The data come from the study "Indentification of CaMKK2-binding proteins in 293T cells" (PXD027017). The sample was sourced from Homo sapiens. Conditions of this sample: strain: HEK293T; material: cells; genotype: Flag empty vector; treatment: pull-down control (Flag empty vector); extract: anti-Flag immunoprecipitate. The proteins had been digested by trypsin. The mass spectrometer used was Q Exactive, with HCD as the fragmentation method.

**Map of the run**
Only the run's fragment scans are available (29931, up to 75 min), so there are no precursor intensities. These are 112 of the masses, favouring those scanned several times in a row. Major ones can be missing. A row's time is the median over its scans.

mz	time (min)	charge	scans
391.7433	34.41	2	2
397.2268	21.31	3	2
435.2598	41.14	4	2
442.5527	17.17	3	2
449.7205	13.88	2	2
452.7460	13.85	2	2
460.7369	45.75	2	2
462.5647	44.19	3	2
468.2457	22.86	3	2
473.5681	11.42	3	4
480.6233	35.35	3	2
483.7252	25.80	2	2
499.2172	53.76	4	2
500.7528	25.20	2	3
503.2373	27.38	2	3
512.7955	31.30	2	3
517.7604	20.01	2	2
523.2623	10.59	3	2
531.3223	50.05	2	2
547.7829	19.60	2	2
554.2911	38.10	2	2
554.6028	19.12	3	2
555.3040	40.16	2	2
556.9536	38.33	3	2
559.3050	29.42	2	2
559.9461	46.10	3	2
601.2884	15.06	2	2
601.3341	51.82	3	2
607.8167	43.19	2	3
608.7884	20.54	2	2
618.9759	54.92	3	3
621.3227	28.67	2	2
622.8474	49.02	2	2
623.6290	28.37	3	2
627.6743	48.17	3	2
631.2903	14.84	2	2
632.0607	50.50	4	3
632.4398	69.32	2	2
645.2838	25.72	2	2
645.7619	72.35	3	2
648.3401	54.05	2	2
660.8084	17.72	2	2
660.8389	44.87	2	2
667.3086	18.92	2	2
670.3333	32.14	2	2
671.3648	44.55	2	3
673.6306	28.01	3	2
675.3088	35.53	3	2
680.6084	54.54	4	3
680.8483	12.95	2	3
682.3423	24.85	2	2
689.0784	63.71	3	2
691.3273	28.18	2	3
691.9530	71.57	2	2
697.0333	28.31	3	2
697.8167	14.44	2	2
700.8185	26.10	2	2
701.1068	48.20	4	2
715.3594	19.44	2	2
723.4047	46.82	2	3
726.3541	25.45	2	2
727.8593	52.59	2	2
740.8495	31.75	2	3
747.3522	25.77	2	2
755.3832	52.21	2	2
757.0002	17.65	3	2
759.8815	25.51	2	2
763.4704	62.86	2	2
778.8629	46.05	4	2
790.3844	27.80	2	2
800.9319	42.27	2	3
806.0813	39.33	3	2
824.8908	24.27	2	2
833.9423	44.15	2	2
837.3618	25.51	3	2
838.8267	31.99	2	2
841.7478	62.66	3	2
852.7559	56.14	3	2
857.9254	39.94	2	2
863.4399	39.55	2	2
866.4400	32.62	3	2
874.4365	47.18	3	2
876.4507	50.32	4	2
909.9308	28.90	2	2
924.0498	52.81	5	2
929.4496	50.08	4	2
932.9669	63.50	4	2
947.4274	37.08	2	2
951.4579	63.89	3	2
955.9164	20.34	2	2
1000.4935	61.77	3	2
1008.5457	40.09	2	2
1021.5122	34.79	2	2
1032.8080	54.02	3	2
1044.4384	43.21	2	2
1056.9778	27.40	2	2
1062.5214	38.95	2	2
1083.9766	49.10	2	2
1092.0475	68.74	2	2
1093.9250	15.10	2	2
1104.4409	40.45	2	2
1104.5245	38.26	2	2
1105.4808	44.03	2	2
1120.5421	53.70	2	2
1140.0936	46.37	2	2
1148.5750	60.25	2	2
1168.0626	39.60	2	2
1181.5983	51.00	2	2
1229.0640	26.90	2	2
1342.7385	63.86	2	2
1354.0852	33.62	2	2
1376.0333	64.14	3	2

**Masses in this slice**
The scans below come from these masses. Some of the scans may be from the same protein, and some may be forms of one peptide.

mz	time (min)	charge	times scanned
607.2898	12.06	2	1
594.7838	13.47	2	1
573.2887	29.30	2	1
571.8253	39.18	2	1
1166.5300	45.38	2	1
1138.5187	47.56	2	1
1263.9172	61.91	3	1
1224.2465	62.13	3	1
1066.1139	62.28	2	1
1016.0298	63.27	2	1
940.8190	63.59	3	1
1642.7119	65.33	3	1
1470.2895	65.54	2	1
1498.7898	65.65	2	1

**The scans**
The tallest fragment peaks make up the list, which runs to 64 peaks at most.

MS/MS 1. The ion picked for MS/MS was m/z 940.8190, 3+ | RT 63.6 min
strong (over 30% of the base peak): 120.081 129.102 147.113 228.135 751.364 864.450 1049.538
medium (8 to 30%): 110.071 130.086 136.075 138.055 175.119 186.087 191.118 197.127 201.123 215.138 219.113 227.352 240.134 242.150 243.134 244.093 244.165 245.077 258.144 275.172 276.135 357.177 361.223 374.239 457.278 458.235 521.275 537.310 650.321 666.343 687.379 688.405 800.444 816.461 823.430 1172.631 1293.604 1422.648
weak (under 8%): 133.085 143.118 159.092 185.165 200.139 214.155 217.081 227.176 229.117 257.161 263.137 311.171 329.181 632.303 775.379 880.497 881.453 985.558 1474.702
Candidates, best first:
* FAGLSLVQLNELLEDEGQLTEM[Oxidation]VQK [99%]
Interpreted peaks: {"147.113": "y1", "275.172": "y2", "374.239": "y3", "521.275": "y4", "650.321": "y5", "751.364": "y6", "864.450": "y7", "1049.538": "y9", "1293.604": "y11", "1422.648": "y12", "219.113": "b2", "276.135": "b3", "688.405": "b7", "816.461": "b8", "1172.631": "b11", "129.102": "y1-18", "130.086": "y1-17", "257.161": "y2-18", "258.144": "y2-17", "457.278": "y4-64", "632.303": "y5-18", "191.118": "a2", "186.087": "int. GQ", "197.127": "int. LT-18", "200.139": "int. VQ-28", "201.123": "int. LS", "214.155": "int. QL-28", "215.138": "int. LT", "217.081": "int. ED-28", "227.176": "int. LL", "228.135": "int. VQ", "242.150": "int. QL", "243.134": "int. EL", "244.093": "int. NE", "245.077": "int. ED", "329.181": "int. AGLS", "357.177": "int. LNE", "120.081": "imm(F)"}

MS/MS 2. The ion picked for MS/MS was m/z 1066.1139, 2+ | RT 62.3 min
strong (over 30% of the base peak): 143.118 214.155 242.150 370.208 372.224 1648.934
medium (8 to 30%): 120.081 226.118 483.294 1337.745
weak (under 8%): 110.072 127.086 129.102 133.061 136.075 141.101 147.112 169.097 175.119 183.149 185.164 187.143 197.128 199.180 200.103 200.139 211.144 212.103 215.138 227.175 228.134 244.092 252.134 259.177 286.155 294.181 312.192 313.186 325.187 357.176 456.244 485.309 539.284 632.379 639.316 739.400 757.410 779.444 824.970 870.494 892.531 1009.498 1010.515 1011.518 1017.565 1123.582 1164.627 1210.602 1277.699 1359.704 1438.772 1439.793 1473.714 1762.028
Candidates, best first:
* [Carbamidomethyl]-IAQLPLTGSTSIIFFLPQK [75%]
Interpreted peaks: {"147.112": "y1", "372.224": "y3", "485.309": "y4", "632.379": "y5", "779.444": "y6", "892.531": "y7", "1337.745": "y12", "1648.934": "y15", "824.970": "y15^2", "1762.028": "y16", "242.150": "b2", "370.208": "b3", "483.294": "b4", "129.102": "y1-18", "143.118": "a1", "214.155": "a2", "183.149": "int. LP-28", "187.143": "int. LT-28", "197.128": "int. LT-18", "199.180": "int. II-28", "200.103": "int. AQ", "211.144": "int. LP", "215.138": "int. LT", "226.118": "int. PQ", "227.175": "int. II", "294.181": "int. PLT-18", "312.192": "int. PLT", "313.186": "int. AQL", "456.244": "int. PLTGS", "120.081": "imm(F)"}

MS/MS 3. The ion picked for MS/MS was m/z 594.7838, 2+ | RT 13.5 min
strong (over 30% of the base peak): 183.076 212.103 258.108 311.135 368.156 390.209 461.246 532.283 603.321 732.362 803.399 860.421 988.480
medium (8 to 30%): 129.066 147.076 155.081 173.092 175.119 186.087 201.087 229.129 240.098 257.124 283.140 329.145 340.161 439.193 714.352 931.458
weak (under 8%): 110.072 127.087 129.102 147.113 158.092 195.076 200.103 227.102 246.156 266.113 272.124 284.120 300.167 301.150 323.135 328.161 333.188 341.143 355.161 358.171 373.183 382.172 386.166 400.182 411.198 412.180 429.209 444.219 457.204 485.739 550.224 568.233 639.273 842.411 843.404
Candidates, best first:
* EAAGGFPPAESR [90%]
Interpreted peaks: {"175.119": "y1", "803.399": "y7", "860.421": "y8", "988.480": "y10", "201.087": "b2", "272.124": "b3", "329.145": "b4", "386.166": "b5", "158.092": "y1-17", "373.183": "y3-18", "444.219": "y4-18", "842.411": "y8-18", "843.404": "y8-17", "485.739": "y10-18^2", "183.076": "b2-18", "311.135": "b4-18", "368.156": "b5-18", "173.092": "a2", "301.150": "a4", "358.171": "a5", "186.087": "int. AGG", "200.103": "int. AAG", "257.124": "int. AAGG"}

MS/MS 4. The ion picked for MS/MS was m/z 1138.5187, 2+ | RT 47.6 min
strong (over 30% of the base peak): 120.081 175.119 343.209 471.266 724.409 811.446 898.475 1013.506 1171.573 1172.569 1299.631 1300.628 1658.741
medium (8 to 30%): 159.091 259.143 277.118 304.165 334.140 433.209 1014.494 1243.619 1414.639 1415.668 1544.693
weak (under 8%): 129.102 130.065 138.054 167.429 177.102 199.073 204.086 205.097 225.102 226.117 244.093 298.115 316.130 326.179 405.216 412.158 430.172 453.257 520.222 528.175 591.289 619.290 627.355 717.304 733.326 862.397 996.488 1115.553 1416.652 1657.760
Candidates, best first:
* VGFEWNEDGAGTN[Deamidated]SSPGVQPAR [99%]
Interpreted peaks: {"175.119": "y1", "343.209": "y3", "471.266": "y4", "627.355": "y6", "724.409": "y7", "811.446": "y8", "898.475": "y9", "1013.506": "y10", "1171.573": "y12", "1299.631": "y14", "1414.639": "y15", "1657.760": "y17", "304.165": "b3", "433.209": "b4", "619.290": "b5", "733.326": "b6", "326.179": "y3-17", "453.257": "y4-18", "996.488": "y10-17", "129.102": "a2", "405.216": "a4", "591.289": "a5", "177.102": "int. GF-28", "205.097": "int. GF", "226.117": "int. QP", "244.093": "int. NE", "277.118": "int. FE", "316.130": "int. EW", "334.140": "int. GFE", "430.172": "int. EWN", "520.222": "int. GFEW", "120.081": "imm(F)", "159.091": "imm(W)", "1172.569": "y12 iso1", "1300.628": "y14 iso1"}

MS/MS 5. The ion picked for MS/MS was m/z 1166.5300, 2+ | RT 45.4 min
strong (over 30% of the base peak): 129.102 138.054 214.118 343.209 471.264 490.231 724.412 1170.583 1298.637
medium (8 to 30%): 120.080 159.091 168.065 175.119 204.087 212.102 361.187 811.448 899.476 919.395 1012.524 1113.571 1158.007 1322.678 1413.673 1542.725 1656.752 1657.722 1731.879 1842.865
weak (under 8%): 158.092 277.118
Relative to scan 4, the neutral mass is about 56.02 Da heavier. Shared peaks include scan 4's y1, y3, y4, y7 and y8.
Candidates, best first:
* [Carbamidomethyl]-VGFEWNEDGAGTNSSPGVQPAR [75%]
Interpreted peaks: {"175.119": "y1", "343.209": "y3", "471.264": "y4", "724.412": "y7", "811.448": "y8", "1012.524": "y10", "1113.571": "y11", "1170.583": "y12", "1298.637": "y14", "1413.673": "y15", "1542.725": "y16", "1656.752": "y17", "1842.865": "y18", "214.118": "b2", "361.187": "b3", "490.231": "b4", "919.395": "b7", "158.092": "y1-17", "129.102": "a1", "1158.007": "parent-17^2", "277.118": "int. FE", "120.080": "imm(F)", "159.091": "imm(W)"}

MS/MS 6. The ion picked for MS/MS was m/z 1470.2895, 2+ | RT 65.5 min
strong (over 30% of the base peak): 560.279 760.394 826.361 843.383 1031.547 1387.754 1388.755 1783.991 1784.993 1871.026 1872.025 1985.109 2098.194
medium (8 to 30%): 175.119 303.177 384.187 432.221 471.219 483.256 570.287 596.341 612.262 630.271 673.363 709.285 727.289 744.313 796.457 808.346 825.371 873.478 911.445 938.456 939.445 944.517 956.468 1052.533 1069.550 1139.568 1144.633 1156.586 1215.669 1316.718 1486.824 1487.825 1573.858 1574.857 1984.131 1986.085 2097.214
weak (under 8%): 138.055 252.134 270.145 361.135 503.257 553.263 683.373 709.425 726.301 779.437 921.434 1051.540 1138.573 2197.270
Candidates, best first:
* SGESPTANVLLSPLSVATALSALSLGAEQR [99%]
Interpreted peaks: {"175.119": "y1", "303.177": "y2", "432.221": "y3", "503.257": "y4", "560.279": "y5", "673.363": "y6", "760.394": "y7", "873.478": "y8", "944.517": "y9", "1031.547": "y10", "1144.633": "y11", "1215.669": "y12", "1316.718": "y13", "1387.754": "y14", "1486.824": "y15", "1573.858": "y16", "1783.991": "y18", "1871.026": "y19", "361.135": "b4", "630.271": "b7", "744.313": "b8", "843.383": "b9", "956.468": "b10", "1069.550": "b11", "1156.586": "b12", "612.262": "b7-18", "726.301": "b8-18", "727.289": "b8-17", "825.371": "b9-18", "826.361": "b9-17", "938.456": "b10-18", "939.445": "b10-17", "1051.540": "b11-18", "1052.533": "b11-17", "1138.573": "b12-18", "252.134": "int. PTA-18", "270.145": "int. PTA", "384.187": "int. PTAN", "483.256": "int. PTANV", "596.341": "int. PTANVL", "1139.568": "b12-18 iso1", "1388.755": "y14 iso1", "1487.825": "y15 iso1", "1574.857": "y16 iso1", "1784.993": "y18 iso1", "1872.025": "y19 iso1"}

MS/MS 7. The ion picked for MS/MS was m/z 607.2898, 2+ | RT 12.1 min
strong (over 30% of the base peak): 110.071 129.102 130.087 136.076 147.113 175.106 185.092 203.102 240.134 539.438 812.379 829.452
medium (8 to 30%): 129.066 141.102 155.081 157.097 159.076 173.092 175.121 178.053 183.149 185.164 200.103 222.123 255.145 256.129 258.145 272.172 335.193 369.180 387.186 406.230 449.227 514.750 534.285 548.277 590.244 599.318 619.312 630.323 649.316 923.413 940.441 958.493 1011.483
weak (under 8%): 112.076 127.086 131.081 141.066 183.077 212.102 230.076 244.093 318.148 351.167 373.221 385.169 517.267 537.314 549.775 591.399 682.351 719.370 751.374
Candidates, best first:
* TTAQYDQASTK [99%]
Interpreted peaks: {"147.113": "y1", "335.193": "y3", "406.230": "y4", "534.285": "y5", "649.316": "y6", "812.379": "y7", "940.441": "y8", "1011.483": "y9", "203.102": "b2", "129.102": "y1-18", "130.087": "y1-17", "517.267": "y5-17", "923.413": "y8-17", "185.092": "b2-18", "256.129": "b3-18", "385.169": "b4-17", "175.106": "a2", "136.076": "imm(Y)"}

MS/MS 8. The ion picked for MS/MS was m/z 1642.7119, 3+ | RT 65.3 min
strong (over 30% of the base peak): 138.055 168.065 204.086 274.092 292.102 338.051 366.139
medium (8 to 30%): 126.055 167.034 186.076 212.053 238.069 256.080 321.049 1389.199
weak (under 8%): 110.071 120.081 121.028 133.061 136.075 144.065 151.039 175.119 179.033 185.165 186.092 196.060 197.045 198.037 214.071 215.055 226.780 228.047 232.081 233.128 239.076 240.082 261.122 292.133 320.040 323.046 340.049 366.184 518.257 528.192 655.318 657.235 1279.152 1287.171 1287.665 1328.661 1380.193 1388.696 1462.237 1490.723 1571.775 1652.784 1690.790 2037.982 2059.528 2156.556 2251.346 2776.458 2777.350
Candidates, best first: none found

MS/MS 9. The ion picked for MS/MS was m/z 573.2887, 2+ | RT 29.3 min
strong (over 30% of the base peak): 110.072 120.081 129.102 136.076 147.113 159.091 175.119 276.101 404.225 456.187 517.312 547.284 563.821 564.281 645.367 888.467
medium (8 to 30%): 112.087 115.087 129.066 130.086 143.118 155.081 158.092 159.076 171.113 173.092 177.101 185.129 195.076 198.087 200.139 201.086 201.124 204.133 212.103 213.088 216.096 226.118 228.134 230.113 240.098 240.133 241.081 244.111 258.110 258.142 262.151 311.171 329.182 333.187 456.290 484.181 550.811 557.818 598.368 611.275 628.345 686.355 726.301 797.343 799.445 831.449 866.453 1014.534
Candidates, best first:
* QEGWQLAASR [99%]
Interpreted peaks: {"175.119": "y1", "262.151": "y2", "333.187": "y3", "404.225": "y4", "517.312": "y5", "645.367": "y6", "831.449": "y7", "888.467": "y8", "258.110": "b2", "158.092": "y1-17", "628.345": "y6-17", "240.098": "b2-18", "241.081": "b2-17", "484.181": "b4-17", "230.113": "a2", "564.281": "parent-18^2", "112.087": "imm(R-17)", "159.091": "imm(W)"}

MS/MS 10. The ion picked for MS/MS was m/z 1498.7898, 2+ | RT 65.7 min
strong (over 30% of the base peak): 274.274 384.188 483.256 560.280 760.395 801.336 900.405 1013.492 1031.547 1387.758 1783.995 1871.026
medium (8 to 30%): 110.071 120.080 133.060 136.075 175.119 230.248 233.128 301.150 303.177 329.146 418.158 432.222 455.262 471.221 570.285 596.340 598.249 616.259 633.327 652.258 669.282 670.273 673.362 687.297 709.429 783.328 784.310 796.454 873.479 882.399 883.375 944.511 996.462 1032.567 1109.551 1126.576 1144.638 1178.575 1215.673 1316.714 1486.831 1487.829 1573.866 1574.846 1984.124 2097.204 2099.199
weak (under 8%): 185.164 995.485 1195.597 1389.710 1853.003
Candidates, best first:
* SGE[Carbamidomethyl]SPTANVLLSPLSVATALSALSLGAEQR [50%]
* [Carbamidomethyl]-SGESPTANVLLSPLSVATALSALSLGAEQR [5%]
These differ only in where the modification sits.
Interpreted peaks for the first candidate: {"175.119": "y1", "303.177": "y2", "432.222": "y3", "560.280": "y5", "673.362": "y6", "760.395": "y7", "873.479": "y8", "944.511": "y9", "1031.547": "y10", "1144.638": "y11", "1215.673": "y12", "1316.714": "y13", "1387.758": "y14", "1486.831": "y15", "1573.866": "y16", "1783.995": "y18", "1871.026": "y19", "1984.124": "y20", "2097.204": "y21", "418.158": "b4", "616.259": "b6", "687.297": "b7", "801.336": "b8", "900.405": "b9", "1013.492": "b10", "1126.576": "b11", "1853.003": "y19-18", "598.249": "b6-18", "669.282": "b7-18", "783.328": "b8-18", "784.310": "b8-17", "882.399": "b9-18", "883.375": "b9-17", "995.485": "b10-18", "996.462": "b10-17", "1109.551": "b11-17", "1195.597": "b12-18", "329.146": "int. AEQ", "384.188": "int. PTAN", "483.256": "int. PTANV", "596.340": "int. PTANVL", "1487.829": "y15 iso1"}

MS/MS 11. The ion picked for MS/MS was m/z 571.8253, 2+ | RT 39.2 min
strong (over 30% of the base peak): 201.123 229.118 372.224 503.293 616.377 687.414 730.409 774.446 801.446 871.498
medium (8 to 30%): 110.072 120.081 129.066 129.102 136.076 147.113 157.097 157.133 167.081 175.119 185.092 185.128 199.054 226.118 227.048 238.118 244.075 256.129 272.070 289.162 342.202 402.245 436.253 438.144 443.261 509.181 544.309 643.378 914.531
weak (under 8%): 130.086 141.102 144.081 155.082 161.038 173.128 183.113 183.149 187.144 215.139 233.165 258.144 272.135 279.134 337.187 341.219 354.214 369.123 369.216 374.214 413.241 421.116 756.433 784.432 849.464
Candidates, best first:
* DLLASVTAPQK [99%]
Interpreted peaks: {"147.113": "y1", "372.224": "y3", "443.261": "y4", "544.309": "y5", "643.378": "y6", "730.409": "y7", "801.446": "y8", "914.531": "y9", "229.118": "b2", "342.202": "b3", "413.241": "b4", "129.102": "y1-18", "130.086": "y1-17", "258.144": "y2-17", "354.214": "y3-18", "201.123": "a2", "157.133": "int. LA-28", "185.128": "int. LA", "226.118": "int. PQ"}

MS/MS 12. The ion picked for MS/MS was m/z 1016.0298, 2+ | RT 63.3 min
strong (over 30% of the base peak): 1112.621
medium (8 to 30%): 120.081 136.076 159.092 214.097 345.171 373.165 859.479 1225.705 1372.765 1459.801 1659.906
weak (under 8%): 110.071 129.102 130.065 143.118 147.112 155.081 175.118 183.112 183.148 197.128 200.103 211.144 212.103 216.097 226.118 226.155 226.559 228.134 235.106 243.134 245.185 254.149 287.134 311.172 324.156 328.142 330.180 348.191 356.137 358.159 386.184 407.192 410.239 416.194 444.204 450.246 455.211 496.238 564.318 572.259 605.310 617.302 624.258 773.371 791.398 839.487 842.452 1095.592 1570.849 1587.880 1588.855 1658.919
Candidates, best first:
* WWAQSFLPGVPNVVAGFR [99%]
Interpreted peaks: {"175.118": "y1", "450.246": "y4", "859.479": "y8", "1112.621": "y11", "1225.705": "y12", "1372.765": "y13", "1459.801": "y14", "1587.880": "y15", "1658.919": "y16", "373.165": "b2", "444.204": "b3", "572.259": "b4", "842.452": "y8-17", "1095.592": "y11-17", "1570.849": "y15-17", "345.171": "a2", "155.081": "int. PG", "183.148": "int. LP-28", "197.128": "int. VP", "200.103": "int. AQ", "211.144": "int. LP", "212.103": "int. PN", "216.097": "int. QS", "228.134": "int. VAG", "235.106": "int. SF", "254.149": "int. PGV", "287.134": "int. AQS", "311.172": "int. VPN", "330.180": "int. SFL-18", "348.191": "int. SFL", "386.184": "int. WAQ", "410.239": "int. VPNV", "564.318": "int. PGVPNV", "120.081": "imm(F)", "159.092": "imm(W)"}

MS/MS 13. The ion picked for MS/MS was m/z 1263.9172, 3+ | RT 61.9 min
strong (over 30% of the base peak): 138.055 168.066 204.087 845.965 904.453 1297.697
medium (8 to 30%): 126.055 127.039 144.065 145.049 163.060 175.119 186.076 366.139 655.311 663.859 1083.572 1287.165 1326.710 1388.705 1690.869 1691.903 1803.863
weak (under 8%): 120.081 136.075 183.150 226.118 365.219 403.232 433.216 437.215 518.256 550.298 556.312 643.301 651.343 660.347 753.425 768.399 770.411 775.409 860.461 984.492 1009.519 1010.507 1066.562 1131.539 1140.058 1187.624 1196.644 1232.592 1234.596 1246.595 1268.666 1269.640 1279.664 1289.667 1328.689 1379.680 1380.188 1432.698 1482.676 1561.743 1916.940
Candidates, best first:
* VTQN[Glycan:HexNAc2Hex5]LTLIEESLTSEFIHDIDR [90%]
Interpreted peaks: {"175.119": "y1", "403.232": "y3", "518.256": "y4", "655.311": "y5", "768.399": "y6", "1131.539": "y9", "1232.592": "y10", "1432.698": "y12", "1561.743": "y13", "1803.863": "y15", "1916.940": "y16", "1009.519": "y17^2", "556.312": "b5", "753.425": "b7-17", "138.055": "oxonium HexNAc fragment", "144.065": "oxonium HexNAc fragment", "168.066": "oxonium HexNAc-2H2O", "186.076": "oxonium HexNAc-H2O", "204.087": "oxonium HexNAc", "366.139": "oxonium HexHexNAc", "1287.165": "Y0^2", "1388.705": "Y1^2", "120.081": "imm(F)"}

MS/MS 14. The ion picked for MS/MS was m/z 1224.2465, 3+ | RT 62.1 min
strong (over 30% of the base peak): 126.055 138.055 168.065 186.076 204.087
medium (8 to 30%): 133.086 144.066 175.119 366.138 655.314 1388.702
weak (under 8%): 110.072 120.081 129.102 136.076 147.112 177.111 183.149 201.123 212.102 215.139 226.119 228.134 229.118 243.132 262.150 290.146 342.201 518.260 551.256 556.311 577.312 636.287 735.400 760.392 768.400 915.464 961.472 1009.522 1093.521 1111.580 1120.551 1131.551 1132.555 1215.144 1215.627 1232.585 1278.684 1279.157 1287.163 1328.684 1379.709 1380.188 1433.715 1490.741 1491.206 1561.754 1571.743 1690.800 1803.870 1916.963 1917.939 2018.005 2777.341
Candidates, best first:
* VTQN[Glycan:HexNAc3Hex3]LTLIEESLTSEFIHDIDR at M+2 [90%]
Interpreted peaks: {"175.119": "y1", "290.146": "y2", "518.260": "y4", "655.314": "y5", "768.400": "y6", "915.464": "y7", "1131.551": "y9", "1232.585": "y10", "1561.754": "y13", "1690.800": "y14", "1803.870": "y15", "1916.963": "y16", "2018.005": "y17", "1009.522": "y17^2", "201.123": "b2", "556.311": "b5", "138.055": "oxonium HexNAc fragment", "144.066": "oxonium HexNAc fragment", "168.065": "oxonium HexNAc-2H2O", "186.076": "oxonium HexNAc-H2O", "204.087": "oxonium HexNAc", "366.138": "oxonium HexHexNAc", "1287.163": "Y0^2", "1388.702": "Y1^2", "215.139": "int. LT", "228.134": "int. NL", "229.118": "int. DI", "243.132": "int. IE", "110.072": "imm(H)", "120.081": "imm(F)", "1132.555": "y9 iso1"}

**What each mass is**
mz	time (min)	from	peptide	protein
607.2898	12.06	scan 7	TTAQYDQASTK	CENPF
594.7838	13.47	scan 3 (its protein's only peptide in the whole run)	EAAGGFPPAESR	TACC2 (rests on one peptide)
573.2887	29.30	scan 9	QEGWQLAASR	DXO
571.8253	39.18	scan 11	DLLASVTAPQK	SERPINF1 of Bos taurus, a contaminant
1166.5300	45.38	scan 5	[Carbamidomethyl]-VGFEWNEDGAGTNSSPGVQPAR (uncertain)	SERPINF1 of Bos taurus, a contaminant, if the peptide is right
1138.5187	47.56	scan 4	VGFEWNEDGAGTN[Deamidated]SSPGVQPAR	SERPINF1 of Bos taurus, a contaminant
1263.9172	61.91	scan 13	VTQN[Glycan:HexNAc2Hex5]LTLIEESLTSEFIHDIDR	SERPINF1 of Bos taurus, a contaminant
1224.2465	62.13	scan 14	VTQN[Glycan:HexNAc3Hex3]LTLIEESLTSEFIHDIDR at M+2	SERPINF1 of Bos taurus, a contaminant
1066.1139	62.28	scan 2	[Carbamidomethyl]-IAQLPLTGSTSIIFFLPQK (uncertain)	SERPINF1 of Bos taurus, a contaminant, if the peptide is right
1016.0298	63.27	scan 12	WWAQSFLPGVPNVVAGFR	DXO
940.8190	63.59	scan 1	FAGLSLVQLNELLEDEGQLTEM[Oxidation]VQK	VPS37B
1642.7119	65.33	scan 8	unknown	-
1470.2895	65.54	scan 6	SGESPTANVLLSPLSVATALSALSLGAEQR	SERPINF1 of Bos taurus, a contaminant
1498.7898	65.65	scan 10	SGE[Carbamidomethyl]SPTANVLLSPLSVATALSALSLGAEQR (only a guess)	SERPINF1 of Bos taurus, a contaminant, if the peptide is right

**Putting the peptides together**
- Scans 4, 6, 11, 13 and 14: 4 peptides of Pigment epithelium-derived factor (SERPINF1, Q95121, Bos taurus), a common contaminant. These scans cover residues 68-97, 122-132, 280-301 and 358-379 of its 416 residues. Scans 2, 5 and 10 may belong here too.
- Scans 9 and 12: 2 peptides of Decapping and exoribonuclease protein (DXO, O77932). These scans cover residues 146-155 and 277-294 of its 396 residues.